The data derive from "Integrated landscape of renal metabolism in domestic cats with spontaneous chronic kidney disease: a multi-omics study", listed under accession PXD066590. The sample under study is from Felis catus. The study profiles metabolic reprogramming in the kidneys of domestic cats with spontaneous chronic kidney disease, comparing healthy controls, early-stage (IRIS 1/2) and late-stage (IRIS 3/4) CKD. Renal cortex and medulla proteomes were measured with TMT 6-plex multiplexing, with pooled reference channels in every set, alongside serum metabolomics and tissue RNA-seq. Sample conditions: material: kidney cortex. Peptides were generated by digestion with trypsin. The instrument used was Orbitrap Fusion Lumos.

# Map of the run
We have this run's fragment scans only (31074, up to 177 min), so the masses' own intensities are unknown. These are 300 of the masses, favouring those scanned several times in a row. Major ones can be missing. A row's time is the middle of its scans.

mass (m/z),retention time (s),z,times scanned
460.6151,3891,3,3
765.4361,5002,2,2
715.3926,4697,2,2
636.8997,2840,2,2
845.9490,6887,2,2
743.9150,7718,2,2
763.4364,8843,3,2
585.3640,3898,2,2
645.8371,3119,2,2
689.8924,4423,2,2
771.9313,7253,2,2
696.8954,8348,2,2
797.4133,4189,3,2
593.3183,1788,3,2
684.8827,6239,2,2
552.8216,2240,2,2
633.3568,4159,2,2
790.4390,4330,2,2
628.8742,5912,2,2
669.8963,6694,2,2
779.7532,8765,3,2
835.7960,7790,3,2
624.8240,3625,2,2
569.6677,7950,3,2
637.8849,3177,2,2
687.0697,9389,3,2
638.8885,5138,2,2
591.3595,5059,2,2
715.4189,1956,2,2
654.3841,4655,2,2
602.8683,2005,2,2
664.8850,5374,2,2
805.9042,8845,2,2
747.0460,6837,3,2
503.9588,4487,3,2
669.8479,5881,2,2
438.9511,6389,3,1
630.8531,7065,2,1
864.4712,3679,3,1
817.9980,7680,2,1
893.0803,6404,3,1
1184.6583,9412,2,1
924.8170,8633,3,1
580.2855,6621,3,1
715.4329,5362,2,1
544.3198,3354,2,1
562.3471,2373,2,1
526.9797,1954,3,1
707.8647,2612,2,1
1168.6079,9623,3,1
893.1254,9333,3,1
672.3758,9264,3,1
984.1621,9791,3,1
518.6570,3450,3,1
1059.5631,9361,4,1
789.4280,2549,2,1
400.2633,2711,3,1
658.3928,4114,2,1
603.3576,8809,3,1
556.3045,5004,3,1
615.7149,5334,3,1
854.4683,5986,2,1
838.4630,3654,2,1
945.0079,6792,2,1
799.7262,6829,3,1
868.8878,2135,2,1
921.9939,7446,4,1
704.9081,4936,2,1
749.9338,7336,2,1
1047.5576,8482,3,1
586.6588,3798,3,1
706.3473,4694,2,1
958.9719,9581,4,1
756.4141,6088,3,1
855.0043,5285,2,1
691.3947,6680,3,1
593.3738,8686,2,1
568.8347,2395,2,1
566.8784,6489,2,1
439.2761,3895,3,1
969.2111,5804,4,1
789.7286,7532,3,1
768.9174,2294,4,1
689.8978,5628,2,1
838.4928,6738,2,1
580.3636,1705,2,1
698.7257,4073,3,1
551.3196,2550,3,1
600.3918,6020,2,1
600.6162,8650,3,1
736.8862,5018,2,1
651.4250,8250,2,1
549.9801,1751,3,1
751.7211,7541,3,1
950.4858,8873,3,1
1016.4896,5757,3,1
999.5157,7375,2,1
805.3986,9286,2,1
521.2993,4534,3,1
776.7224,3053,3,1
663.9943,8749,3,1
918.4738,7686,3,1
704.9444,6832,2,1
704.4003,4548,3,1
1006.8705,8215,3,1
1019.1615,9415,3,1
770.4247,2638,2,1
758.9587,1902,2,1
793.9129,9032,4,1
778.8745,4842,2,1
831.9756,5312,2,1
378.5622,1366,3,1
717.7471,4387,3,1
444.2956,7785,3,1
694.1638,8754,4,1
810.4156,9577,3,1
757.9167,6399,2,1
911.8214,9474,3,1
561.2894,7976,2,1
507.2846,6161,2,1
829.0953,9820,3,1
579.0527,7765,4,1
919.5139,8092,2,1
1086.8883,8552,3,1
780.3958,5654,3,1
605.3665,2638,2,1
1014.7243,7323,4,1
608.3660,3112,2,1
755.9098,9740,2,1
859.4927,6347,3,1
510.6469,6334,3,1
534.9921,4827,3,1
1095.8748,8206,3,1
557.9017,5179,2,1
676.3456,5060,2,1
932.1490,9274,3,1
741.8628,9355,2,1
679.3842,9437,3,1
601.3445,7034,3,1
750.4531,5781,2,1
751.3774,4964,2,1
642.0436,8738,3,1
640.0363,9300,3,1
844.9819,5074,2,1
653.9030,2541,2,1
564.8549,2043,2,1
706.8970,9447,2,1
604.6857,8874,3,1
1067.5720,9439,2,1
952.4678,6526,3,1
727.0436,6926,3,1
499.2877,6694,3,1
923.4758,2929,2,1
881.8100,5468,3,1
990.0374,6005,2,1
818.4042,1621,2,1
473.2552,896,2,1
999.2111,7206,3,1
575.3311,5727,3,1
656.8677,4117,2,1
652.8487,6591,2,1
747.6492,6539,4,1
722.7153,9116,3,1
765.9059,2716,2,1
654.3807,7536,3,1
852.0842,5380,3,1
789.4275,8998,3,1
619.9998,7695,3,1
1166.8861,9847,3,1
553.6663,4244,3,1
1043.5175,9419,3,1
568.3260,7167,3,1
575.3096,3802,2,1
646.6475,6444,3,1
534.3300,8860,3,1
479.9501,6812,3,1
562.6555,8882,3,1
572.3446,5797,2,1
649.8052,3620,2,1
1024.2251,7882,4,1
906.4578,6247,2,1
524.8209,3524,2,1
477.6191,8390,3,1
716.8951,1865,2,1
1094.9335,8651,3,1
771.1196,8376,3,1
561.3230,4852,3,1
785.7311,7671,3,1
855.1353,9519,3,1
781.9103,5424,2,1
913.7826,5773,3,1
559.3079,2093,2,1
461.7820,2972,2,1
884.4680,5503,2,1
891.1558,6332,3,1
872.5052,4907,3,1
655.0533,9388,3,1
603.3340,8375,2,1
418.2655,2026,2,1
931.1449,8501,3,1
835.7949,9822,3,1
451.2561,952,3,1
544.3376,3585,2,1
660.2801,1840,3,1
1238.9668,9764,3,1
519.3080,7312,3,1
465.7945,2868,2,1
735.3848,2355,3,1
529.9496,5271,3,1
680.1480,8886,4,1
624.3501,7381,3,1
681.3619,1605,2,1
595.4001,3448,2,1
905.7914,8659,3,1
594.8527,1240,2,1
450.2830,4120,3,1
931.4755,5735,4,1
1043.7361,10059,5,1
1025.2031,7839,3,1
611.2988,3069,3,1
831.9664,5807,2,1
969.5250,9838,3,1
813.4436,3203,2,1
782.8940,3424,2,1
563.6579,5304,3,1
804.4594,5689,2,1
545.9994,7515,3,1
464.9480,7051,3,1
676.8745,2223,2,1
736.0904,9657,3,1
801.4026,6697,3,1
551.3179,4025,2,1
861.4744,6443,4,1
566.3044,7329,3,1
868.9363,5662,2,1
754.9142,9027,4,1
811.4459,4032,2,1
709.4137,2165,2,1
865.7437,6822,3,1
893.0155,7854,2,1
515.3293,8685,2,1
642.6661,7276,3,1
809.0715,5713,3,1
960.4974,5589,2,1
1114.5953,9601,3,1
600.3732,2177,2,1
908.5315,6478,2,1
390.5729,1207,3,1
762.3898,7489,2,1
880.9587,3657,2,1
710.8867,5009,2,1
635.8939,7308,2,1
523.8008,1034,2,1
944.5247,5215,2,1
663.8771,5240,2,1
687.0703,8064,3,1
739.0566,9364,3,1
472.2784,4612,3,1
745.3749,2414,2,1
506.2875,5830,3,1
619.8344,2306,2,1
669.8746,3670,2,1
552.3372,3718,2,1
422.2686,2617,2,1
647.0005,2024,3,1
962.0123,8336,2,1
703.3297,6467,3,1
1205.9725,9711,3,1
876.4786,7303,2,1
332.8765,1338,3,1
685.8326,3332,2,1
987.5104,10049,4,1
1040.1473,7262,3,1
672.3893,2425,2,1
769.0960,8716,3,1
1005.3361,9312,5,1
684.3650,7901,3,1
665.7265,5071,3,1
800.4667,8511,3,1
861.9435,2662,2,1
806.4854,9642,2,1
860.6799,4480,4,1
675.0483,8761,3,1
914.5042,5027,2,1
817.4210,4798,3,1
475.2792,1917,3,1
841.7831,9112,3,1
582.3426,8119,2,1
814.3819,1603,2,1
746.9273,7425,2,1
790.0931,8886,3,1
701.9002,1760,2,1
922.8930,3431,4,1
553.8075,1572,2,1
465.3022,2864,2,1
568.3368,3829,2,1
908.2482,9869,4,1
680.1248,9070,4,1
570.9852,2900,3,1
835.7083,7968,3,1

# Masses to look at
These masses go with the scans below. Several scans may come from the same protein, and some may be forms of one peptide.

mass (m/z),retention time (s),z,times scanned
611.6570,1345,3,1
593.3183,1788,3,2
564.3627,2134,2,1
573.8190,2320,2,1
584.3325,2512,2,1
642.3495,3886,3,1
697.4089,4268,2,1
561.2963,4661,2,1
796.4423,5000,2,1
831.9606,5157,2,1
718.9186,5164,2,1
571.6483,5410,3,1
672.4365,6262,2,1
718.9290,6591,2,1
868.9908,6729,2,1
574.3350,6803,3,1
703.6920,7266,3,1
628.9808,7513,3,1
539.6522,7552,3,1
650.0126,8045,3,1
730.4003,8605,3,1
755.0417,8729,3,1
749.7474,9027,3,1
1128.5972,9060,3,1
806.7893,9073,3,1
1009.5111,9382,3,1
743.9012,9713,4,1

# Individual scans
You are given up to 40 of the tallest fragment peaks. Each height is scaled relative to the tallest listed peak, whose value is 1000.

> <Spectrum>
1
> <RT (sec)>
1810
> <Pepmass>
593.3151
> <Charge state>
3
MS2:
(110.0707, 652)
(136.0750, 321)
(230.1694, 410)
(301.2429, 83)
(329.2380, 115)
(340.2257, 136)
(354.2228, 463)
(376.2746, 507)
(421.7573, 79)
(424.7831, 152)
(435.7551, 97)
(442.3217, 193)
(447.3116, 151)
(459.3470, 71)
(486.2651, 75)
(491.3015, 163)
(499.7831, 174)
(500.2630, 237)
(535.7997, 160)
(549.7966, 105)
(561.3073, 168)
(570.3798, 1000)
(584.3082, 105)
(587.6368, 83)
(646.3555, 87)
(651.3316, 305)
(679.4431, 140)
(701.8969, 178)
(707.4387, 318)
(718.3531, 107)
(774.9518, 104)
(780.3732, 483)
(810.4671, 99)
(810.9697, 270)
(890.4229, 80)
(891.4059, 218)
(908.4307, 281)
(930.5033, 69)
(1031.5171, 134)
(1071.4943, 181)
Ions assigned:
* 570.3798 = b3+
* 110.0707 = imm. H
* 376.2746 = y1+
* 780.3732 = y4+
* 354.2228 = b4++
* 230.1694 = intact tag
* 136.0750 = imm. Y
* 707.4387 = b4+
* 651.3316 = y3+
* 908.4307 = y5+
* 891.4059 = y5-NH3+
* 442.3217 = b2+
* 1071.4943 = y6+
* 499.7831 = b6++
* 491.3015 = y2+
* 679.4431 = a4+
* 329.2380 = b1+
* 435.7551 = b5++
* 587.6368 = p-NH3+++
* 301.2429 = a1+
* 890.4229 = y5-H2O+
Plausible peptides: {"(+229.16)-VLQHYQEC(+57.02)DK(+229.16)": "99%"}
From: Mitochondrial carrier 2 (MTCH2, A0ABI7YAP6)

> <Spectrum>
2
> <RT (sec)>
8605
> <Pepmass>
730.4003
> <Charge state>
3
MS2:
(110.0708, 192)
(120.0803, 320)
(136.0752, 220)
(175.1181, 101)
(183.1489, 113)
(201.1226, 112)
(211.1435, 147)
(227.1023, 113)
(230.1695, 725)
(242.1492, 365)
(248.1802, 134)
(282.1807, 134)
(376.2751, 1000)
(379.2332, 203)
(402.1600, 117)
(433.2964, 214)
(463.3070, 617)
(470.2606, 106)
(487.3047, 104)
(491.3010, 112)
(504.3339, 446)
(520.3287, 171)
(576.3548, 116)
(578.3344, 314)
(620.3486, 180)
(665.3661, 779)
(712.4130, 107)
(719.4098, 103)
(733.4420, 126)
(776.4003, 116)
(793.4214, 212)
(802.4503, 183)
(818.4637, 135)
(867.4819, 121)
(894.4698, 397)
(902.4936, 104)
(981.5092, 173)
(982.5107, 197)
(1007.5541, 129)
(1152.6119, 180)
Ions assigned:
* 376.2751 = y1+
* 665.3661 = y4+
* 230.1695 = intact tag
* 463.3070 = y2+
* 894.4698 = y6+
* 242.1492 = b2+
* 578.3344 = y3+
* 793.4214 = y5+
* 1007.5541 = y7+
* 776.4003 = y5-NH3+
* 201.1226 = int. VT
* 470.2606 = b4+
Plausible peptides: {"LQVELDNVTGLLTQSDSK(+229.16)": "99%"}
From: Myosin-9 (MYH9, A0ABI7YXZ1)

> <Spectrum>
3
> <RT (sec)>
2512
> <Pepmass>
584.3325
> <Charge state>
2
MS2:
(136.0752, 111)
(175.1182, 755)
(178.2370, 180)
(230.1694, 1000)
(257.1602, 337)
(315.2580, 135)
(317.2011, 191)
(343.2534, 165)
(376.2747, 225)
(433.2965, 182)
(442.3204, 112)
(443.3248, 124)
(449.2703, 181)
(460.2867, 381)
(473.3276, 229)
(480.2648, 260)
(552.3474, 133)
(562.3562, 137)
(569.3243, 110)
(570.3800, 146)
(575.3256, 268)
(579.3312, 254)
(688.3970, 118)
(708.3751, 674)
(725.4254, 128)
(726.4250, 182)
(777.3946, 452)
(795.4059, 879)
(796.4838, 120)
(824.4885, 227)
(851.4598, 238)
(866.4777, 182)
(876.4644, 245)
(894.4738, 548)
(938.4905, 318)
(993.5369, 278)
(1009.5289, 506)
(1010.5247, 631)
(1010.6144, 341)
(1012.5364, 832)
Ions assigned:
* 230.1694 = intact tag
* 795.4059 = b5+
* 175.1182 = y1+
* 708.3751 = b4+
* 894.4738 = b6+
* 777.3946 = b5-H2O+
* 460.2867 = y4+
* 257.1602 = y2-NH3+
* 993.5369 = b7+
* 575.3256 = p-H2O++
* 480.2648 = b2+
* 579.3312 = b3+
* 876.4644 = b6-H2O+
* 851.4598 = y7+
* 317.2011 = b1+
* 866.4777 = a6+
* 688.3970 = y6+
* 136.0752 = imm. Y
Plausible peptides: {"(+229.16)-SYVESVVR": "99%"}
From: Tensin 1 (TNS1, A0ABI7Y9K7)

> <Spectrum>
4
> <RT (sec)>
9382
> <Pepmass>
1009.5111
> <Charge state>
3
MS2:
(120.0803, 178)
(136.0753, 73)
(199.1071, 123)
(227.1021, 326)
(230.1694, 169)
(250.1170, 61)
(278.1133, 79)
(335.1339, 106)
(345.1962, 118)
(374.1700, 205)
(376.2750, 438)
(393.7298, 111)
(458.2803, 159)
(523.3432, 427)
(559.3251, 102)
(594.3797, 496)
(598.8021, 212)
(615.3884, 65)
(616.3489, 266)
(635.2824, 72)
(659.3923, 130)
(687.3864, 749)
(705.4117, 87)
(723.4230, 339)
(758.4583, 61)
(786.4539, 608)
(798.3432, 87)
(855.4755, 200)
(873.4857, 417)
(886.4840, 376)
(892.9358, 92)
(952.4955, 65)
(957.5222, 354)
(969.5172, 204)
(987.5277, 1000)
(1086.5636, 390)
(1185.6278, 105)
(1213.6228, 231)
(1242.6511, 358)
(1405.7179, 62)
Ions assigned:
* 987.5277 = b8+
* 687.3864 = b5+
* 786.4539 = b6+
* 594.3797 = y3+
* 376.2750 = y1+
* 523.3432 = y2+
* 873.4857 = b7+
* 1086.5636 = y7+
* 886.4840 = y5+
* 1242.6511 = y9+
* 957.5222 = y6+
* 723.4230 = y4+
* 227.1021 = int. PE
* 616.3489 = b4+
* 1213.6228 = b10+
* 374.1700 = int. PEF
* 969.5172 = b8-H2O+
* 855.4755 = b7-H2O+
* 120.0803 = imm. F
* 230.1694 = intact tag
* 458.2803 = b2+
* 659.3923 = a5+
* 199.1071 = int. PE-CO
* 345.1962 = b1+
* 335.1339 = int. NYG
* 1185.6278 = y8+
* 559.3251 = b3+
* 705.4117 = y4-H2O+
* 798.3432 = int. PEFFNY
* 278.1133 = int. NY
* 136.0753 = imm. Y
* 635.2824 = int. PEFFN
* 1405.7179 = y10+
* 758.4583 = a6+
* 250.1170 = int. NY-CO
Plausible peptides: {"(+229.16)-DITGAVSNPEFFNYGVEAYEAFK(+229.16)": "99%"}
From: N-ribosyldihydronicotinamide:quinone dehydrogenase 2 (NQO2, A0ABI7XSZ0)

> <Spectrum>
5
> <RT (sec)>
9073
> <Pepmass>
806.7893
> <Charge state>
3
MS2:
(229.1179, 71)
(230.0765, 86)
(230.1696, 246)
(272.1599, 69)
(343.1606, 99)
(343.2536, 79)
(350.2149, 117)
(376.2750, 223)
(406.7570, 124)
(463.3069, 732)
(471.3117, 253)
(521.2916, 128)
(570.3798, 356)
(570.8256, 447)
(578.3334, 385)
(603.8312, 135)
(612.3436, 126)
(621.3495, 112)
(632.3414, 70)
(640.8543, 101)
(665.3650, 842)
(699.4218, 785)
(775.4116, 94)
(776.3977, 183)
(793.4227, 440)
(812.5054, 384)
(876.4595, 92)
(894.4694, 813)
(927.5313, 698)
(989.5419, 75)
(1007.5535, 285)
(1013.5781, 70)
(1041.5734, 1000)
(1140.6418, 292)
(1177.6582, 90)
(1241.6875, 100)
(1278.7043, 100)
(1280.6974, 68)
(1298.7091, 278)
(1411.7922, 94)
Relative to scan 2, the neutral mass is about 229.17 Da heavier. The peaks in common include that scan's y1+, y2+, y3+, y4+, y5+, y6+ and y7+. Shifted by that mass: that scan's b2+ to 471.3117, b4+ to 699.4218.
Ions assigned:
* 1041.5734 = b7+
* 665.3650 = y4+
* 894.4694 = y6+
* 699.4218 = b4+
* 463.3069 = y2+
* 927.5313 = b6+
* 793.4227 = y5+
* 578.3334 = y3+
* 812.5054 = b5+
* 570.3798 = b3+
* 1140.6418 = b8+
* 1007.5535 = y7+
* 1298.7091 = b10+
* 471.3117 = b2+
* 230.1696 = intact tag
* 376.2750 = y1+
* 776.3977 = y5-NH3+
* 1278.7043 = y10+
* 1241.6875 = b9+
* 343.1606 = int. LDN
* 775.4116 = y5-H2O+
* 1411.7922 = b11+
* 876.4595 = y6-H2O+
* 1177.6582 = y9+
* 230.0765 = int. DN
* 343.2536 = b1+
* 989.5419 = y7-H2O+
* 229.1179 = int. VE
* 1013.5781 = a7+
* 272.1599 = int. TGL
* 1280.6974 = b10-H2O+
Plausible peptides: {"(+229.16)-LQVELDNVTGLLTQSDSK(+229.16)": "99%"}
From: Myosin-9 (MYH9, A0ABI7YXZ1)

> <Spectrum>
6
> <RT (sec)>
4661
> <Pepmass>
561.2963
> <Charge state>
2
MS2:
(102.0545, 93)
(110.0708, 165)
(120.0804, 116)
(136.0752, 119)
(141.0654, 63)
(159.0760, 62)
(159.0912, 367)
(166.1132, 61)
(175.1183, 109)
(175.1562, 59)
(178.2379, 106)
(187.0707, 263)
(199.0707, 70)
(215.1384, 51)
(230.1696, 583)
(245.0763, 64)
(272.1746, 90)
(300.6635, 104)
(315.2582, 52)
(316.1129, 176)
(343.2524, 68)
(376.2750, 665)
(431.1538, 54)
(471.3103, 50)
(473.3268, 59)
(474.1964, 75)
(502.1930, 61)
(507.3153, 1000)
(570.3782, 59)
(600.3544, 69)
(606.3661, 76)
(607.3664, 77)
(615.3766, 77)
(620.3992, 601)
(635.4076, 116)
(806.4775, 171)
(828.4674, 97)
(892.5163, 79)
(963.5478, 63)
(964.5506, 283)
Ions assigned:
* 507.3153 = y2+
* 376.2750 = y1+
* 620.3992 = y3+
* 230.1696 = intact tag
* 159.0912 = imm. W
* 187.0707 = b2+
* 316.1129 = b3+
* 806.4775 = y4+
* 102.0545 = imm. E
* 474.1964 = a4+
* 245.0763 = int. DE
* 159.0760 = a2+
* 502.1930 = b4+
* 431.1538 = int. DEW
Plausible peptides: {"ADEWLMK(+229.16)": "98%"}
From: Myosin-9 (MYH9, A0ABI7YXZ1)

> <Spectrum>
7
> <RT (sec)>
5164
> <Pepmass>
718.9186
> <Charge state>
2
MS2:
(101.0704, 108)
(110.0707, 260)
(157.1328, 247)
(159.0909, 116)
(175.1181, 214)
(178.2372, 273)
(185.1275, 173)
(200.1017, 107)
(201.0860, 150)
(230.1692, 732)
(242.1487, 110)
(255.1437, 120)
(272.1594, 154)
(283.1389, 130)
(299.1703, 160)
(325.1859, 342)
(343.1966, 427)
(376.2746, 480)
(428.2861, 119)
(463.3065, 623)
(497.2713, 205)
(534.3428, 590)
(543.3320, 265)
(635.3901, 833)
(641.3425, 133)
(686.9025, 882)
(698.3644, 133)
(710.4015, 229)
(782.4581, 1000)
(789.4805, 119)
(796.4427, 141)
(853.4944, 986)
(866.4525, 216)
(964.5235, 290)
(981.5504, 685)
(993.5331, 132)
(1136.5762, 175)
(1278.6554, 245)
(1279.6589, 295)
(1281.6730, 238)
Ions assigned:
* 782.4581 = y5+
* 853.4944 = y6+
* 635.3901 = y4+
* 230.1692 = intact tag
* 981.5504 = y7+
* 463.3065 = y2+
* 534.3428 = y3+
* 376.2746 = y1+
* 343.1966 = b4+
* 325.1859 = b4-H2O+
* 964.5235 = y7-NH3+
* 157.1328 = a2+
* 710.4015 = p-NH3++
* 185.1275 = b2+
* 299.1703 = int. GIQ
* 272.1594 = int. ITG
* 242.1487 = int. IQ
* 101.0704 = imm. Q
* 200.1017 = int. QA
Plausible peptides: {"AITGIQAFTASK(+229.16)": "98%"}
From: Glutaryl-CoA dehydrogenase, mitochondrial (GCDH, A0ABI8ART4)

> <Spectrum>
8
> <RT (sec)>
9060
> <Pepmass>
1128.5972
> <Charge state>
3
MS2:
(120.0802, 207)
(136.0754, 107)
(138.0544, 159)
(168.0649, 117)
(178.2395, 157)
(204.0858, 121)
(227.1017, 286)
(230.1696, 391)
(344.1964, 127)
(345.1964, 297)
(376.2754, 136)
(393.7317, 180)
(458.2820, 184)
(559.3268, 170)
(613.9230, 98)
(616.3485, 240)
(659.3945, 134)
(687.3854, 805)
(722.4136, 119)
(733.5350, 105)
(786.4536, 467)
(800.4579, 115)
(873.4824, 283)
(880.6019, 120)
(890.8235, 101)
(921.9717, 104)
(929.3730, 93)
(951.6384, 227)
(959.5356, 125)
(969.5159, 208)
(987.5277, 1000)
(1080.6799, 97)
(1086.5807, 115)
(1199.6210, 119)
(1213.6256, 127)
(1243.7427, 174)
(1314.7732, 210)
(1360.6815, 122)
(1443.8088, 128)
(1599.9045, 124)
Against scan 4, the neutral mass is about 357.26 Da heavier. The peaks in common include that scan's b3+, b4+, b5+, b6+, b7+, b8+, b10+ and y1+. Moved by the same mass: that scan's y2+ to 880.6019 (y3+ here), y3+ to 951.6384 (y4+ here), y4+ to 1080.6799 (y5+ here), y5+ to 1243.7427 (y6+ here), y6+ to 1314.7732 (y7+ here).
Ions assigned:
* 987.5277 = b8+
* 687.3854 = b5+
* 786.4536 = b6+
* 230.1696 = intact tag
* 345.1964 = b1+
* 227.1017 = int. PE
* 873.4824 = b7+
* 616.3485 = b4+
* 951.6384 = y4+
* 1314.7732 = y7+
* 969.5159 = b8-H2O+
* 120.0802 = imm. F
* 458.2820 = b2+
* 1243.7427 = y6+
* 559.3268 = b3+
* 376.2754 = y1+
* 659.3945 = a5+
* 1443.8088 = y8+
* 1213.6256 = b10+
* 959.5356 = a8+
* 1599.9045 = y10+
* 1360.6815 = b11+
* 880.6019 = y3+
* 722.4136 = y8++
* 800.4579 = y10++
* 136.0754 = imm. Y
* 733.5350 = y2+
* 1080.6799 = y5+
Plausible peptides: {"(+229.16)-DITGAVSNPEFFNYGVEAYEAFK(+229.16)K(+229.16)": "99%"}
From: N-ribosyldihydronicotinamide:quinone dehydrogenase 2 (NQO2, A0ABI7XSZ0)

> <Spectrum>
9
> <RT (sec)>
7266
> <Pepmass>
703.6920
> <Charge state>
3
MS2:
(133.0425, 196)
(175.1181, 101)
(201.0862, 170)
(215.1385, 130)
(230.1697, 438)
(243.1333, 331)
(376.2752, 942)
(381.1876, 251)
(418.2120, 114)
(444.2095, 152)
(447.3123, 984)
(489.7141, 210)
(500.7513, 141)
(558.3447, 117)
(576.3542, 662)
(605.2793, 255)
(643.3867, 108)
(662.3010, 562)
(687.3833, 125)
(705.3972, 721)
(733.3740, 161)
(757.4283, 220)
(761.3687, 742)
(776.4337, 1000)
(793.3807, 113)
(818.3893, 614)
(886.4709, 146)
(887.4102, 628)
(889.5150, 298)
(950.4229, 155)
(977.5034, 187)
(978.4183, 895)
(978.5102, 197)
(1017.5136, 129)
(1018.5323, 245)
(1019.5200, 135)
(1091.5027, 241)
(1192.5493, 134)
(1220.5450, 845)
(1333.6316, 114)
Ions assigned:
* 776.4337 = y5+
* 447.3123 = y2+
* 376.2752 = y1+
* 978.4183 = b7+
* 1220.5450 = b9+
* 761.3687 = b5+
* 705.3972 = y4+
* 576.3542 = y3+
* 818.3893 = b6+
* 662.3010 = b4+
* 230.1697 = intact tag
* 243.1333 = int. LE
* 889.5150 = y6+
* 605.2793 = b3+
* 1091.5027 = b8+
* 133.0425 = imm. C(cam)
* 201.0862 = int. AE
* 733.3740 = a5+
* 950.4229 = a7+
* 1192.5493 = a9+
* 215.1385 = int. LE-CO
* 687.3833 = y4-H2O+
* 558.3447 = y3-H2O+
* 1333.6316 = b10+
Plausible peptides: {"(+229.16)-MEDGVGC(+57.02)LEIAEEAK(+229.16)": "99%"}
From: Myosin-9 (MYH9, A0ABI7YXZ1)

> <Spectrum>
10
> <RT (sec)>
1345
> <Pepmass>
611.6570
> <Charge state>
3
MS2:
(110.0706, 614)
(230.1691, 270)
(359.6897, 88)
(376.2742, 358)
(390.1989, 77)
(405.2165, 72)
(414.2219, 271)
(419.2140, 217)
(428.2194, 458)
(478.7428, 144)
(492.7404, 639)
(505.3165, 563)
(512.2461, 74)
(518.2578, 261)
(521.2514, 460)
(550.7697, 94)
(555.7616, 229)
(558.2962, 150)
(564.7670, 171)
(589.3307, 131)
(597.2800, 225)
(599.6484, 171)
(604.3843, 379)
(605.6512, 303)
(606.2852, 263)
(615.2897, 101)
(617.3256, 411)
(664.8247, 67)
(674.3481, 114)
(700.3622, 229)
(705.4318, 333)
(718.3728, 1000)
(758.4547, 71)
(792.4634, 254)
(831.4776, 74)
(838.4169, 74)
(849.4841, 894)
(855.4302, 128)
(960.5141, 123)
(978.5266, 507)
Ions assigned:
* 718.3728 = b4+
* 849.4841 = y6+
* 492.7404 = b6++
* 110.0706 = imm. H
* 505.3165 = y2+
* 978.5266 = y7+
* 521.2514 = b7++
* 428.2194 = b5++
* 617.3256 = b3+
* 604.3843 = y3+
* 376.2742 = y1+
* 705.4318 = y4+
* 605.6512 = p-H2O+++
* 230.1691 = intact tag
* 606.2852 = b9-H2O++
* 518.2578 = b2+
* 792.4634 = y5+
* 555.7616 = b8-H2O++
* 700.3622 = b4-H2O+
* 419.2140 = b5-H2O++
* 564.7670 = b8++
* 558.2962 = y8++
* 589.3307 = a3+
* 855.4302 = b5+
* 960.5141 = y7-H2O+
* 615.2897 = b9++
* 390.1989 = b1+
* 831.4776 = y6-H2O+
* 512.2461 = b7-H2O++
* 664.8247 = b10++
Plausible peptides: {"(+229.16)-C(+57.02)QVTHEGSTVEK(+229.16)": "99%"}
From: IgG lambda chain constant region (A0A291NH60)

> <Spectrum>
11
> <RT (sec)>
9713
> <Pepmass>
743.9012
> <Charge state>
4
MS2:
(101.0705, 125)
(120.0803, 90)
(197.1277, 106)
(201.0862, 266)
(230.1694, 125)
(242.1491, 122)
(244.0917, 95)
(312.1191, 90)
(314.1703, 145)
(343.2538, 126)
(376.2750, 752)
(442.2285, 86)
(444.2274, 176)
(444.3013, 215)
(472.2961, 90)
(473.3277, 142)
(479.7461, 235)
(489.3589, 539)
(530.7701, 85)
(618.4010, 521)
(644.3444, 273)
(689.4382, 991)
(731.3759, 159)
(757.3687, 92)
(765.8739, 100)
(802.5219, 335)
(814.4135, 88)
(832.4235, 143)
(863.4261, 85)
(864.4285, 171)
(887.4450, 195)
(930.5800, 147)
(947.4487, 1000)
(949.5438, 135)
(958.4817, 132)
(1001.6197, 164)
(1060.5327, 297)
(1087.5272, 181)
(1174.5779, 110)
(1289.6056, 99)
Ions assigned:
* 947.4487 = b7+
* 689.4382 = y4+
* 376.2750 = y1+
* 489.3589 = y2+
* 618.4010 = y3+
* 802.5219 = y5+
* 1060.5327 = b8+
* 644.3444 = b4+
* 201.0862 = int. AE
* 444.3013 = a2+
* 1001.6197 = y7+
* 731.3759 = b5+
* 930.5800 = y6+
* 314.1703 = int. IAE
* 832.4235 = b6+
* 343.2538 = b1+
* 230.1694 = intact tag
* 101.0705 = imm. Q
* 242.1491 = int. QI
* 1174.5779 = b9+
* 1289.6056 = b10+
* 244.0917 = int. DQ
* 472.2961 = b2+
* 814.4135 = b6-H2O+
* 442.2285 = int. QIAE
Plausible peptides: {"(+229.16)-LEGDSTDLNDQIAELQAQIAELK(+229.16)": "99%"}
From: Myosin-9 (MYH9, A0ABI7YXZ1)

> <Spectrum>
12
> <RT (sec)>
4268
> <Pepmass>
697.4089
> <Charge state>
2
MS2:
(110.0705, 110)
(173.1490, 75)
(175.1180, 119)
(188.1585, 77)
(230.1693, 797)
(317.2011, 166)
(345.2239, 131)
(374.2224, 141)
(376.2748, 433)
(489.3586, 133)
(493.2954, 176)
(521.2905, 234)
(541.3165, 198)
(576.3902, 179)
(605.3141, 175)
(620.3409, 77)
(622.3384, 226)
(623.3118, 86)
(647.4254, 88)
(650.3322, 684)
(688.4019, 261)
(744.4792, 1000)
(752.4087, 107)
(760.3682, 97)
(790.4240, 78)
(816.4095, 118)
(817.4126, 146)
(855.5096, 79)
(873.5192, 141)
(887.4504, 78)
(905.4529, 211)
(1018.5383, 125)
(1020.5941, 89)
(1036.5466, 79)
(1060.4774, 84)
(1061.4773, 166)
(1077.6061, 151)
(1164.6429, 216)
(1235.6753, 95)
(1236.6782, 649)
Ions assigned:
* 744.4792 = y5+
* 230.1693 = intact tag
* 650.3322 = b4+
* 376.2748 = y1+
* 688.4019 = p-H2O++
* 521.2905 = b3+
* 622.3384 = a4+
* 905.4529 = b7+
* 576.3902 = y3+
* 493.2954 = a3+
* 317.2011 = b1+
* 1077.6061 = y8+
* 374.2224 = b2+
* 873.5192 = y6+
* 489.3586 = y2+
* 1018.5383 = b8+
* 1020.5941 = y7+
* 647.4254 = y4+
* 855.5096 = y6-H2O+
* 887.4504 = b7-H2O+
Plausible peptides: {"(+229.16)-SGFEPASLK(+229.16)": "99%"}
From: Myosin-9 (MYH9, A0ABI7YXZ1)
Likely co-fragmented peptide: (+229.16)-IM(+15.99)DPNIVGNEHYDVAR (3+, m/z 696.69): y1+ 175.1180, y3+ 345.2239, b3+ 605.3141, y5+ 623.3118, y6+ 760.3682, b5+ 816.4095, y9+ 1060.4774

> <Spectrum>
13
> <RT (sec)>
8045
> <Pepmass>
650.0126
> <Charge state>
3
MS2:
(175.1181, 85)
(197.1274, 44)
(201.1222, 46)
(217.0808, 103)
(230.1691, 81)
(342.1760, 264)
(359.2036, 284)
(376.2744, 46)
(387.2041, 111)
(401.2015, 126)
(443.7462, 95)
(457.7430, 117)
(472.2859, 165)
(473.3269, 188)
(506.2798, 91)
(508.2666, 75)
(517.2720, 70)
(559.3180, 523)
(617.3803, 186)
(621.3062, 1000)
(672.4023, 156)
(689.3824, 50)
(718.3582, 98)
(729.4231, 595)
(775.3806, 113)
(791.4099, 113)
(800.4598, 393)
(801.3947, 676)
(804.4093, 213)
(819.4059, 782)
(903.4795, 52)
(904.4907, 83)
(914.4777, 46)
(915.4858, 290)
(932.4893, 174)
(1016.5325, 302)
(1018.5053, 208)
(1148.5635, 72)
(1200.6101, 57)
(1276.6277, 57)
Ions assigned:
* 621.3062 = b3+
* 819.4059 = b5+
* 801.3947 = b5-H2O+
* 729.4231 = y7+
* 559.3180 = y5+
* 800.4598 = y8+
* 1016.5325 = y10+
* 915.4858 = y9+
* 359.2036 = y3+
* 342.1760 = y3-NH3+
* 932.4893 = b6+
* 472.2859 = y4+
* 672.4023 = y6+
* 401.2015 = int. ITDA
* 791.4099 = a5+
* 217.0808 = int. TD
* 718.3582 = b4+
* 506.2798 = b2+
* 175.1181 = y1+
* 904.4907 = a6+
* 230.1691 = intact tag
* 1148.5635 = b8+
* 1276.6277 = b10+
* 201.1222 = int. LS
* 914.4777 = b6-H2O+
Plausible peptides: {"(+229.16)-EFDPTITDAGLSLPSR": "99%"}
From: Caldesmon 1 (CALD1, A0ABI7WW06)

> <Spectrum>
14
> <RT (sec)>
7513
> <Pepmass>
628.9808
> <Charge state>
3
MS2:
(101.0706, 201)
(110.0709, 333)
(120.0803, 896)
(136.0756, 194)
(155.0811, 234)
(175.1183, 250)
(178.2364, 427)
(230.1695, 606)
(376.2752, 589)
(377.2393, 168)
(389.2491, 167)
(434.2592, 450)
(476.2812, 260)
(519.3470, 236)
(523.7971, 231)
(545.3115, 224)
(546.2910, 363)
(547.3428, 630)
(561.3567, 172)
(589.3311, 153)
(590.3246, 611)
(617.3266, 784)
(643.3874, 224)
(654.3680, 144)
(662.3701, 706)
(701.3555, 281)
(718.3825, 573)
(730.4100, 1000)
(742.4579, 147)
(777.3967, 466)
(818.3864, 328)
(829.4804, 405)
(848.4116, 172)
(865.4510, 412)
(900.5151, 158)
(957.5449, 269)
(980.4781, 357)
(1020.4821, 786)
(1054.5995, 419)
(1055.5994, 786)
Ions assigned:
* 120.0803 = imm. F
* 1020.4821 = b7+
* 662.3701 = b4+
* 547.3428 = b3+
* 590.3246 = y5+
* 230.1695 = intact tag
* 718.3825 = y6+
* 777.3967 = b5+
* 434.2592 = b2+
* 865.4510 = y7+
* 980.4781 = y8+
* 701.3555 = y6-NH3+
* 476.2812 = y4+
* 175.1183 = y1+
* 519.3470 = a3+
* 101.0706 = imm. Q
* 377.2393 = b1+
* 389.2491 = y3+
Plausible peptides: {"(+229.16)-FGIDDQDFQNSLTR": "99%"}
From: Phosphatidylinositol 5-phosphate 4-kinase type-2 alpha (PIP4K2A, A0ABI7Y9Z0)

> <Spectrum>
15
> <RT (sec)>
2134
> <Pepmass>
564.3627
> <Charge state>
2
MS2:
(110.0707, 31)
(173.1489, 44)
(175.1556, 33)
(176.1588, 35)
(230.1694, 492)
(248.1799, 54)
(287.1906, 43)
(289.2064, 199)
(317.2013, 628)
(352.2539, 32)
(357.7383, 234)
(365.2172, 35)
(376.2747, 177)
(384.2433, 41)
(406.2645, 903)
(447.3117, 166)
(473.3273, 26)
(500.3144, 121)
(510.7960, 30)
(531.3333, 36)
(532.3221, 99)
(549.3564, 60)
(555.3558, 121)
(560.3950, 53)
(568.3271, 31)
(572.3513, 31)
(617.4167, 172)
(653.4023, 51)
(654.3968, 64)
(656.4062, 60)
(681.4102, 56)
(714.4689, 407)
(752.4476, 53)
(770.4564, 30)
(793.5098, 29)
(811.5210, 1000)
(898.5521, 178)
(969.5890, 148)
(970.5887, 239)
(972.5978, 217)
Ions assigned:
* 811.5210 = y6+
* 406.2645 = y6++
* 317.2013 = b1+
* 230.1694 = intact tag
* 714.4689 = y5+
* 357.7383 = y5++
* 289.2064 = a1+
* 376.2747 = y1+
* 617.4167 = y4+
* 447.3117 = y2+
* 555.3558 = p-H2O++
* 681.4102 = b5+
* 560.3950 = y3+
* 752.4476 = b6+
* 365.2172 = int. PPGL
* 568.3271 = b4+
Plausible peptides: {"(+229.16)-SPPGLAK(+229.16)": "99%"}
From: Tensin 1 (TNS1, A0ABI7Y9K7)

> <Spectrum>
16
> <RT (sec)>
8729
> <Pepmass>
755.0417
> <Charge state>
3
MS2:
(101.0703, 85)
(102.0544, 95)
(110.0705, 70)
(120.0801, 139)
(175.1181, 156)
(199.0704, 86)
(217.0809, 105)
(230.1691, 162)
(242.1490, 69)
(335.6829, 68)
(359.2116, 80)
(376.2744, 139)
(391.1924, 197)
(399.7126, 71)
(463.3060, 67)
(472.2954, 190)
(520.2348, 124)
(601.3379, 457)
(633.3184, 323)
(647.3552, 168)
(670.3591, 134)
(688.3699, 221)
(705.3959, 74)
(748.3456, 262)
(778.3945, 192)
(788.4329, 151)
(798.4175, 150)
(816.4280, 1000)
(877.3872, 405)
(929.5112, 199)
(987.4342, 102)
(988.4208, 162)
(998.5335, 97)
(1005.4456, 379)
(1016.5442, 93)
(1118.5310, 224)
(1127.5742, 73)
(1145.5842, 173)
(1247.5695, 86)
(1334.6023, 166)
Ions assigned:
* 816.4280 = b5+
* 601.3379 = b3+
* 877.3872 = y7+
* 1005.4456 = y8+
* 633.3184 = y5+
* 748.3456 = y6+
* 1118.5310 = y9+
* 688.3699 = b4+
* 929.5112 = b6+
* 391.1924 = y3+
* 472.2954 = b2+
* 1145.5842 = b8+
* 1334.6023 = y11+
* 230.1691 = intact tag
* 988.4208 = y8-NH3+
* 175.1181 = y1+
* 788.4329 = a5+
* 798.4175 = b5-H2O+
* 670.3591 = b4-H2O+
* 520.2348 = y4+
* 217.0809 = int. ES
* 987.4342 = y8-H2O+
* 998.5335 = b7-H2O+
* 102.0544 = imm. E
* 1016.5442 = b7+
* 1247.5695 = y10+
* 199.0704 = int. ES-H2O
* 101.0703 = imm. Q
* 359.2116 = b1+
* 1127.5742 = b8-H2O+
* 242.1490 = int. QI
Plausible peptides: {"(+229.16)-ELESQISELQEDLESER": "99%"}
From: Myosin-9 (MYH9, A0ABI7YXZ1)

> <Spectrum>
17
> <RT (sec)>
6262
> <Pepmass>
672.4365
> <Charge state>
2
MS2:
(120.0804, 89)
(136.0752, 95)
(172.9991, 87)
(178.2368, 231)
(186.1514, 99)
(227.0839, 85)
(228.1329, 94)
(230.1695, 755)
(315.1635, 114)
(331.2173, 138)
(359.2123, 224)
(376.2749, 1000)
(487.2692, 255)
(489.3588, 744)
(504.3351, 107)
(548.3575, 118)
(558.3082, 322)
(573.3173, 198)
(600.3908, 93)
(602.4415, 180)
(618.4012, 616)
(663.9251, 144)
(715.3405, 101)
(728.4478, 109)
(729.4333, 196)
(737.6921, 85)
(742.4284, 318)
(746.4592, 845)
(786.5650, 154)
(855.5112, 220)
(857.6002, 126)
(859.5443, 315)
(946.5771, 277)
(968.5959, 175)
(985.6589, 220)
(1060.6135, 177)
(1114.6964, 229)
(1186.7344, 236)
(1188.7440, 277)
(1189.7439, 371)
Ions assigned:
* 376.2749 = y1+
* 230.1695 = intact tag
* 489.3588 = y2+
* 558.3082 = b3+
* 742.4284 = b5+
* 487.2692 = b2+
* 359.2123 = b1+
* 855.5112 = b6+
* 985.6589 = y7+
* 602.4415 = y3+
* 968.5959 = b7+
* 786.5650 = y5+
* 663.9251 = p-NH3++
* 331.2173 = a1+
* 857.6002 = y6+
Plausible peptides: {"(+229.16)-EQAIALLK(+229.16)": "99%"}
From: Tensin 1 (TNS1, A0ABI7Y9K7)

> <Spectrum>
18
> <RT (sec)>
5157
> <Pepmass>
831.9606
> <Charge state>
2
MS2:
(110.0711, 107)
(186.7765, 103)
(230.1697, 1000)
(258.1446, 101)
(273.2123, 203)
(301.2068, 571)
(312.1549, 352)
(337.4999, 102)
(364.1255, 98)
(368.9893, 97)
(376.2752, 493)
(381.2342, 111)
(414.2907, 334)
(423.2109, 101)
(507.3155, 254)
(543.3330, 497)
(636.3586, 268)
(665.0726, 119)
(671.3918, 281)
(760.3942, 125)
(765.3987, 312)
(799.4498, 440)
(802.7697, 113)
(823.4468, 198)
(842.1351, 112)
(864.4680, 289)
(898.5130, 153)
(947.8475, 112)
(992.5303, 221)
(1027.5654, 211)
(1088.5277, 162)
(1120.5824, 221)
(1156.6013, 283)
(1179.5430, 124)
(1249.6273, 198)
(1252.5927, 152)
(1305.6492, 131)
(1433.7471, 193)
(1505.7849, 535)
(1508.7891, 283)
Ions assigned:
* 230.1697 = intact tag
* 301.2068 = b1+
* 543.3330 = b3+
* 376.2752 = y1+
* 799.4498 = b5+
* 414.2907 = b2+
* 765.3987 = y4+
* 864.4680 = y5+
* 1156.6013 = b8+
* 671.3918 = b4+
* 636.3586 = y3+
* 507.3155 = y2+
* 1120.5824 = y7+
* 992.5303 = y6+
* 1027.5654 = b7+
* 273.2123 = a1+
* 1249.6273 = y8+
* 823.4468 = p-NH3++
* 898.5130 = b6+
Plausible peptides: {"(+229.16)-ALEQQVEEMK(+229.16)": "99%"}
From: Myosin-9 (MYH9, A0ABI7YXZ1)

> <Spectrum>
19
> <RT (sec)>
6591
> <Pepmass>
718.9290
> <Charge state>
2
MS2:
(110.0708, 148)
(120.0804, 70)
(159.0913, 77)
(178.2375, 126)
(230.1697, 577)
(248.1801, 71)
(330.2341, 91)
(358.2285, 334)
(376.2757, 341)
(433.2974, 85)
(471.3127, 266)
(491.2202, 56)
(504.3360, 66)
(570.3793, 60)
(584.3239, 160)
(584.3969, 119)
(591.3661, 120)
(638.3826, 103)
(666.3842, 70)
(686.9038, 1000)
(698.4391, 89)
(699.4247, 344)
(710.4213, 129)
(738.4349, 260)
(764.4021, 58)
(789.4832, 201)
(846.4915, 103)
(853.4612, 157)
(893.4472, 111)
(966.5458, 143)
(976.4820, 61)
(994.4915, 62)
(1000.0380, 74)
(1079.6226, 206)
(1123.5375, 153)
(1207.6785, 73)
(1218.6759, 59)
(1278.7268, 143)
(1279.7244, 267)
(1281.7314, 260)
Ions assigned:
* 230.1697 = intact tag
* 699.4247 = b4+
* 376.2757 = y1+
* 358.2285 = b1+
* 471.3127 = b2+
* 738.4349 = y4+
* 1079.6226 = y7+
* 853.4612 = y5+
* 966.5458 = y6+
* 710.4213 = p-NH3++
* 591.3661 = y3+
* 584.3969 = b3+
* 846.4915 = b5+
* 330.2341 = a1+
* 120.0804 = imm. F
* 504.3360 = y2+
Plausible peptides: {"(+229.16)-QLLDFSQK(+229.16)": "99%"}
From: Importin N-terminal domain-containing protein (XPO1, A0ABI7VS72)

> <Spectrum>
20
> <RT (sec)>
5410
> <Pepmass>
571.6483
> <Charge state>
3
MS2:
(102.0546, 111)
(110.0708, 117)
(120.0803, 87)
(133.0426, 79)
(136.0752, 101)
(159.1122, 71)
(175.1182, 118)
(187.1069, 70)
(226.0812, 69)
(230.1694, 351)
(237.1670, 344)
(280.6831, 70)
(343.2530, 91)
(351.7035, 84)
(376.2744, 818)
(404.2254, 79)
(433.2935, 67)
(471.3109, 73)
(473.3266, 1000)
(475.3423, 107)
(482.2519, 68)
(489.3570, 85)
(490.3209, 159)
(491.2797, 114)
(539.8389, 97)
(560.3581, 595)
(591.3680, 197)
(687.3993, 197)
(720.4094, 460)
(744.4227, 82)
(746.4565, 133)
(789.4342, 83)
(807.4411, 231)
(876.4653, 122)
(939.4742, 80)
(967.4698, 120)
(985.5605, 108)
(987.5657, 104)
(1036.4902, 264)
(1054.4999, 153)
Ions assigned:
* 473.3266 = y2+
* 376.2744 = y1+
* 560.3581 = y3+
* 720.4094 = b4+
* 230.1694 = intact tag
* 237.1670 = y2++
* 1036.4902 = b7-H2O+
* 807.4411 = b5+
* 591.3680 = b3+
* 490.3209 = b2+
* 1054.4999 = b7+
* 746.4565 = y5+
* 967.4698 = b6+
* 102.0546 = imm. E
* 343.2530 = b1+
* 120.0803 = imm. F
* 789.4342 = b5-H2O+
* 939.4742 = a6+
* 133.0426 = imm. C(cam)
* 159.1122 = int. SV-CO
* 187.1069 = int. SV
* 280.6831 = y3++
Plausible peptides: {"(+229.16)-LFTESC(+57.02)SVSPK(+229.16)": "99%"}
From: Testis expressed 264, ER-phagy receptor (TEX264, A0ABI8AQ65)

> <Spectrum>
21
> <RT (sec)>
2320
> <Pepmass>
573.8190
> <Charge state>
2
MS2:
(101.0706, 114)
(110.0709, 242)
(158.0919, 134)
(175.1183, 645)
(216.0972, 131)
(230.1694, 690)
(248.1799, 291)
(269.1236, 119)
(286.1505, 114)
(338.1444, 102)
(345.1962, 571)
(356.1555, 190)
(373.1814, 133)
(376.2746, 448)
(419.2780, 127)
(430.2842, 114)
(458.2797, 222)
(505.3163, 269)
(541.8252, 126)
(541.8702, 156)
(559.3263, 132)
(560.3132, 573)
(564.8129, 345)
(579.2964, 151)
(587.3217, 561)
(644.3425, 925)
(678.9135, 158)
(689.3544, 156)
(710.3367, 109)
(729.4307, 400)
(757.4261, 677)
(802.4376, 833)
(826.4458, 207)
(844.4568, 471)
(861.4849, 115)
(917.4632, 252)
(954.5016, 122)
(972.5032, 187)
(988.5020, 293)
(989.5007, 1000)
Ions assigned:
* 644.3425 = b4+
* 802.4376 = y7+
* 230.1694 = intact tag
* 757.4261 = b5+
* 175.1183 = y1+
* 560.3132 = y5+
* 345.1962 = b1+
* 587.3217 = b3+
* 844.4568 = b6+
* 729.4307 = a5+
* 564.8129 = p-H2O++
* 458.2797 = b2+
* 826.4458 = b6-H2O+
* 689.3544 = y6+
* 158.0919 = y1-NH3+
* 373.1814 = y3-NH3+
* 559.3263 = a3+
* 216.0972 = int. SQ
* 954.5016 = b7-H2O+
* 101.0706 = imm. Q
* 430.2842 = a2+
* 286.1505 = y2-NH3+
Plausible peptides: {"(+229.16)-DLEGLSQR": "99%"}
From: Myosin-9 (MYH9, A0ABI7YXZ1)

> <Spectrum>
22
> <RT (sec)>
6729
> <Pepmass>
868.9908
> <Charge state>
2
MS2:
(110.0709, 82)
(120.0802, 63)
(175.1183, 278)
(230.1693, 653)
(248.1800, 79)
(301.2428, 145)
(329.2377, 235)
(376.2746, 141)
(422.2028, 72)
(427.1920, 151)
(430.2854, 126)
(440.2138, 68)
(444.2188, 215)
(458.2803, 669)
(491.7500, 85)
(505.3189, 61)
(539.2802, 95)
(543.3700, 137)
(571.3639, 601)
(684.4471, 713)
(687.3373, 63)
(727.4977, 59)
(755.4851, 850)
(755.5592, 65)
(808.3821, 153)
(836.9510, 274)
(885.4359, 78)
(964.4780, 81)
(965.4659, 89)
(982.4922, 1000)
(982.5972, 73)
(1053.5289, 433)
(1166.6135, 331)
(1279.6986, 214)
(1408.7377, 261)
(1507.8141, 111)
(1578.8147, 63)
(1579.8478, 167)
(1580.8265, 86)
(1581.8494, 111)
Ions assigned:
* 982.4922 = y10+
* 755.4851 = b5+
* 684.4471 = b4+
* 458.2803 = b2+
* 230.1693 = intact tag
* 571.3639 = b3+
* 1053.5289 = y11+
* 1166.6135 = y12+
* 175.1183 = y1+
* 1408.7377 = y14+
* 329.2377 = b1+
* 444.2188 = y4+
* 1279.6986 = y13+
* 427.1920 = y4-NH3+
* 301.2428 = a1+
* 543.3700 = a3+
* 430.2854 = a2+
* 539.2802 = int. PPTGSV
* 965.4659 = y10-NH3+
* 491.7500 = y10++
* 964.4780 = y10-H2O+
* 885.4359 = y9+
* 440.2138 = int. PPTGS
* 687.3373 = y7+
Plausible peptides: {"(+229.16)-VEILAPPTGSVPGDR": "99%"}
From: tRNA-binding domain-containing protein (AIMP1, A0ABI7ZJ97)

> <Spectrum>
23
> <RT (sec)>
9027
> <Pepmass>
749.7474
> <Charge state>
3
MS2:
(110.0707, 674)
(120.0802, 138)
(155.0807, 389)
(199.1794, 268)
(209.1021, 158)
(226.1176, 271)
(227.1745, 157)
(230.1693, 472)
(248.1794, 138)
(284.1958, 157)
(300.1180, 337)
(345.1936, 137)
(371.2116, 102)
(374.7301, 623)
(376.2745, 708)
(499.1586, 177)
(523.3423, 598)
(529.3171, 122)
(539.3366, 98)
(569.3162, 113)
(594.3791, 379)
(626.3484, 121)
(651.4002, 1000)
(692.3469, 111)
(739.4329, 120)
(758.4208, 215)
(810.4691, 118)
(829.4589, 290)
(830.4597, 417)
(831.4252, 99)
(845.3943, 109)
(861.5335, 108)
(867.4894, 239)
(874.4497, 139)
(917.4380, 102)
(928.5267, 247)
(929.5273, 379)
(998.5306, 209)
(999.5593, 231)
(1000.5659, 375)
Ions assigned:
* 651.4002 = y4+
* 376.2745 = y1+
* 374.7301 = y5++
* 523.3423 = y2+
* 230.1693 = intact tag
* 155.0807 = int. PG
* 594.3791 = y3+
* 226.1176 = int. PGA
* 199.1794 = a2+
* 867.4894 = b9+
* 998.5306 = b10+
* 227.1745 = b2+
* 284.1958 = b3+
* 120.0802 = imm. F
* 739.4329 = b7+
* 810.4691 = b8+
* 861.5335 = y6+
Plausible peptides: {"IIGLDQVAGMSETALPGAFK(+229.16)": "99%"}
From: Myosin-9 (MYH9, A0ABI7YXZ1)

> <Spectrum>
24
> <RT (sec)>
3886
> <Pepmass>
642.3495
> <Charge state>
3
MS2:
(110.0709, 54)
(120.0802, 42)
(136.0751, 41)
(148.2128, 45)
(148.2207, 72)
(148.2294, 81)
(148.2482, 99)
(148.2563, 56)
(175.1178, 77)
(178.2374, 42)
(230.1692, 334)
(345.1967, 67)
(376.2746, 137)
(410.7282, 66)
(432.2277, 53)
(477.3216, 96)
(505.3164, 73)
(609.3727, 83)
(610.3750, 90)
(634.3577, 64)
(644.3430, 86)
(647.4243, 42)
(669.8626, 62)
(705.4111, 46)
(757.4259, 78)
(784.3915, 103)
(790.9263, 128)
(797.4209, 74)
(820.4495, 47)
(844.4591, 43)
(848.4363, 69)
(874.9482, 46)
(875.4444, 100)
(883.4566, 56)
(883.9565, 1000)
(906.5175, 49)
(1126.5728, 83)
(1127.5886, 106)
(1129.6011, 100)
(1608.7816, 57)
Compared with scan 21, this peptide measures about 778.40 Da heavier. Shared peaks include that scan's b1+, b4+, b5+ and b6+.
Ions assigned:
* 230.1692 = intact tag
* 376.2746 = y1+
* 790.9263 = y11++
* 644.3430 = b4+
* 757.4259 = b5+
* 797.4209 = y4+
* 505.3164 = y2+
* 345.1967 = b1+
* 634.3577 = y3+
* 669.8626 = y9++
* 844.4591 = b6+
* 136.0751 = imm. Y
Plausible peptides: {"(+229.16)-DLEGLSQRYEEK(+229.16)": "99%"}
From: Myosin-9 (MYH9, A0ABI7YXZ1)

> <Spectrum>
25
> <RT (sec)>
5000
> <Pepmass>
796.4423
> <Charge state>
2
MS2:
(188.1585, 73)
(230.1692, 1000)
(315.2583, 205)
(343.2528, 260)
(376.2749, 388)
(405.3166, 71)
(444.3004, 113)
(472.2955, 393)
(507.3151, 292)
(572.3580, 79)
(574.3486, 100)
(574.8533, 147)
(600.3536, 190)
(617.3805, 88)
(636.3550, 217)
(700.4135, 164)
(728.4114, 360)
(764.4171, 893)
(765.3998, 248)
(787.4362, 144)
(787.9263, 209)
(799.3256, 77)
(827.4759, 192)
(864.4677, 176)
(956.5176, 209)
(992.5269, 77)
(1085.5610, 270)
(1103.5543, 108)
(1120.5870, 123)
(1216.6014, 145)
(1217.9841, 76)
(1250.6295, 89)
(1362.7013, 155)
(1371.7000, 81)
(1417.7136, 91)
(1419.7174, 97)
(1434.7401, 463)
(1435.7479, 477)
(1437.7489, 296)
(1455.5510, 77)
Against scan 18, the neutral mass is about 71.04 Da lighter. Recurring here: scan 18's y1+, y2+, y3+, y4+, y5+, y6+ and y7+. Moved by the same mass: scan 18's b2+ to 343.2528 (b1+ here), b3+ to 472.2955 (b2+ here), b4+ to 600.3536 (b3+ here), b5+ to 728.4114 (b4+ here), b6+ to 827.4759 (b5+ here).
Ions assigned:
* 230.1692 = intact tag
* 472.2955 = b2+
* 376.2749 = y1+
* 728.4114 = b4+
* 507.3151 = y2+
* 1085.5610 = b7+
* 343.2528 = b1+
* 765.3998 = y4+
* 636.3550 = y3+
* 956.5176 = b6+
* 787.9263 = p-NH3++
* 315.2583 = a1+
* 827.4759 = b5+
* 600.3536 = b3+
* 864.4677 = y5+
* 700.4135 = a4+
* 1216.6014 = b8+
* 787.4362 = p-H2O++
* 1120.5870 = y7+
* 444.3004 = a2+
* 1103.5543 = y7-NH3+
* 572.3580 = a3+
* 992.5269 = y6+
Plausible peptides: {"(+229.16)-LEQQVEEMK(+229.16)": "99%"}
From: Myosin-9 (MYH9, A0ABI7YXZ1)

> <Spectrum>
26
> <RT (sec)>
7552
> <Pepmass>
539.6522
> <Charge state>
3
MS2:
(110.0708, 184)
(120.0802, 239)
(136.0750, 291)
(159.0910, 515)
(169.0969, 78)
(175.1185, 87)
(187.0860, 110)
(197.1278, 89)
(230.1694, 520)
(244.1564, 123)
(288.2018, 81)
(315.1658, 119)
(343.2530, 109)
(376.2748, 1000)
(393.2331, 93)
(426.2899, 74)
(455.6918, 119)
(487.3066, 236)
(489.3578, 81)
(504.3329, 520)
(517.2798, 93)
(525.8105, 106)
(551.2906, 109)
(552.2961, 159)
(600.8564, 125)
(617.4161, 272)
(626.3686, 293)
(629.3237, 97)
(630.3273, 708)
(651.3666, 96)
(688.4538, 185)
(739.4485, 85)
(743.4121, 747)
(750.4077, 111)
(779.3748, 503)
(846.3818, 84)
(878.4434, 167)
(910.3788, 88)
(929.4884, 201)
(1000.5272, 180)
Ions assigned:
* 376.2748 = y1+
* 743.4121 = b5+
* 630.3273 = b4+
* 230.1694 = intact tag
* 504.3329 = y2+
* 159.0910 = imm. W
* 617.4161 = y3+
* 487.3066 = a3+
* 929.4884 = b6+
* 688.4538 = y4+
* 1000.5272 = b7+
* 244.1564 = y2-NH3++
Plausible peptides: {"(+229.16)-VEGDIWALQK(+229.16)": "95%"}
From: Large ribosomal subunit protein mL49 (A0ABI7ZRE6)

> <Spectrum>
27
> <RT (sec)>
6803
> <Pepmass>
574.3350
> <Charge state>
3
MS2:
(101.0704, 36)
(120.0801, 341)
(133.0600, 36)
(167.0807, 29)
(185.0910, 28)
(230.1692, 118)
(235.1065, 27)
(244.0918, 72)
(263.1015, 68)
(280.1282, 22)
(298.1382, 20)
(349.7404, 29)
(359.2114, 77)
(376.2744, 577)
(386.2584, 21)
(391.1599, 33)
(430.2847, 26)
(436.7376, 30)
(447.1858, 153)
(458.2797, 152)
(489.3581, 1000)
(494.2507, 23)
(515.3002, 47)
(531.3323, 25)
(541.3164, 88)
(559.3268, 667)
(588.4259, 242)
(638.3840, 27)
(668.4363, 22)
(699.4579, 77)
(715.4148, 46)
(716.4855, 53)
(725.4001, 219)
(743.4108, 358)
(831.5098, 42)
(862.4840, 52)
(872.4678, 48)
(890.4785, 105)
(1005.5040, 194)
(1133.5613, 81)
Ions assigned:
* 489.3581 = y2+
* 559.3268 = b3+
* 376.2744 = y1+
* 743.4108 = b5+
* 120.0801 = imm. F
* 588.4259 = y3+
* 725.4001 = b5-H2O+
* 1005.5040 = b7+
* 447.1858 = int. PSFD
* 458.2797 = b2+
* 230.1692 = intact tag
* 890.4785 = b6+
* 541.3164 = b3-H2O+
* 1133.5613 = b8+
* 359.2114 = b1+
* 699.4579 = y4-NH3+
* 244.0918 = int. DQ
* 263.1015 = int. FD
* 716.4855 = y4+
* 862.4840 = a6+
* 872.4678 = b6-H2O+
* 715.4148 = a5+
* 831.5098 = y5+
* 101.0704 = imm. Q
* 391.1599 = int. FDQ
* 167.0807 = int. PS-H2O
* 185.0910 = int. PS
* 235.1065 = int. SF
* 430.2847 = a2+
* 531.3323 = a3+
Plausible peptides: {"(+229.16)-EVTPSFDQVIK(+229.16)": "99%"}
From: Mitochondrial carrier 2 (MTCH2, A0ABI7YAP6)

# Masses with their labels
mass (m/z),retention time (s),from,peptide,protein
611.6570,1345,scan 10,(+229.16)-C(+57.02)QVTHEGSTVEK(+229.16),IgG lambda chain constant region (A0A291NH60)
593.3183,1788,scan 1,(+229.16)-VLQHYQEC(+57.02)DK(+229.16),MTCH2
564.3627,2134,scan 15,(+229.16)-SPPGLAK(+229.16),TNS1
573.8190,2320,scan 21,(+229.16)-DLEGLSQR,MYH9
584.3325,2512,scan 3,(+229.16)-SYVESVVR,TNS1
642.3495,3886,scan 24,(+229.16)-DLEGLSQRYEEK(+229.16),MYH9
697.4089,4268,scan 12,(+229.16)-SGFEPASLK(+229.16),MYH9
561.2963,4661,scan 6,ADEWLMK(+229.16),MYH9
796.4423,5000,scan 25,(+229.16)-LEQQVEEMK(+229.16),MYH9
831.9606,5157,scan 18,(+229.16)-ALEQQVEEMK(+229.16),MYH9
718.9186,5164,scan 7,AITGIQAFTASK(+229.16),GCDH
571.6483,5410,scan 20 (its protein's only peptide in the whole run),(+229.16)-LFTESC(+57.02)SVSPK(+229.16),TEX264 (rests on one peptide)
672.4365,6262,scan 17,(+229.16)-EQAIALLK(+229.16),TNS1
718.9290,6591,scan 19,(+229.16)-QLLDFSQK(+229.16),XPO1
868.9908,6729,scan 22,(+229.16)-VEILAPPTGSVPGDR,AIMP1
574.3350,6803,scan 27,(+229.16)-EVTPSFDQVIK(+229.16),MTCH2
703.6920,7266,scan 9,(+229.16)-MEDGVGC(+57.02)LEIAEEAK(+229.16),MYH9
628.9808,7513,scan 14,(+229.16)-FGIDDQDFQNSLTR,PIP4K2A
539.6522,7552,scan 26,(+229.16)-VEGDIWALQK(+229.16),Large ribosomal subunit protein mL49 (A0ABI7ZRE6)
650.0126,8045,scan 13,(+229.16)-EFDPTITDAGLSLPSR,CALD1
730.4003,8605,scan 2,LQVELDNVTGLLTQSDSK(+229.16),MYH9
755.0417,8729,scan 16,(+229.16)-ELESQISELQEDLESER,MYH9
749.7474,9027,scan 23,IIGLDQVAGMSETALPGAFK(+229.16),MYH9
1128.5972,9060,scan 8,(+229.16)-DITGAVSNPEFFNYGVEAYEAFK(+229.16)K(+229.16),NQO2
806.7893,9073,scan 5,(+229.16)-LQVELDNVTGLLTQSDSK(+229.16),MYH9
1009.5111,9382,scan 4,(+229.16)-DITGAVSNPEFFNYGVEAYEAFK(+229.16),NQO2
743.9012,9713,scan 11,(+229.16)-LEGDSTDLNDQIAELQAQIAELK(+229.16),MYH9

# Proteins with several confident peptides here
- Scans 1 and 27: 2 peptides of Mitochondrial carrier 2 (MTCH2, A0ABI7YAP6). These scans cover residues 91-100 and 112-122 of its 303 residues.
- Scans 2, 5, 6, 9, 11, 12, 16, 18, 21, 23, 24 and 25: 11 peptides of Myosin-9 (MYH9, A0ABI7YXZ1). These scans cover residues 39-47, 581-587, 639-658, 1074-1096, 1129-1145, 1299-1316, 1394-1408, 1414-1425 and 1550-1559 of its 1981 residues.
- Scans 3, 15 and 17: 3 peptides of Tensin 1 (TNS1, A0ABI7Y9K7). These scans cover residues 1151-1157, 1191-1198 and 1637-1644 of its 1901 residues.
- Scans 4 and 8: 2 peptides of N-ribosyldihydronicotinamide:quinone dehydrogenase 2 (NQO2, A0ABI7XSZ0). These scans cover residues 55-78 of its 231 residues.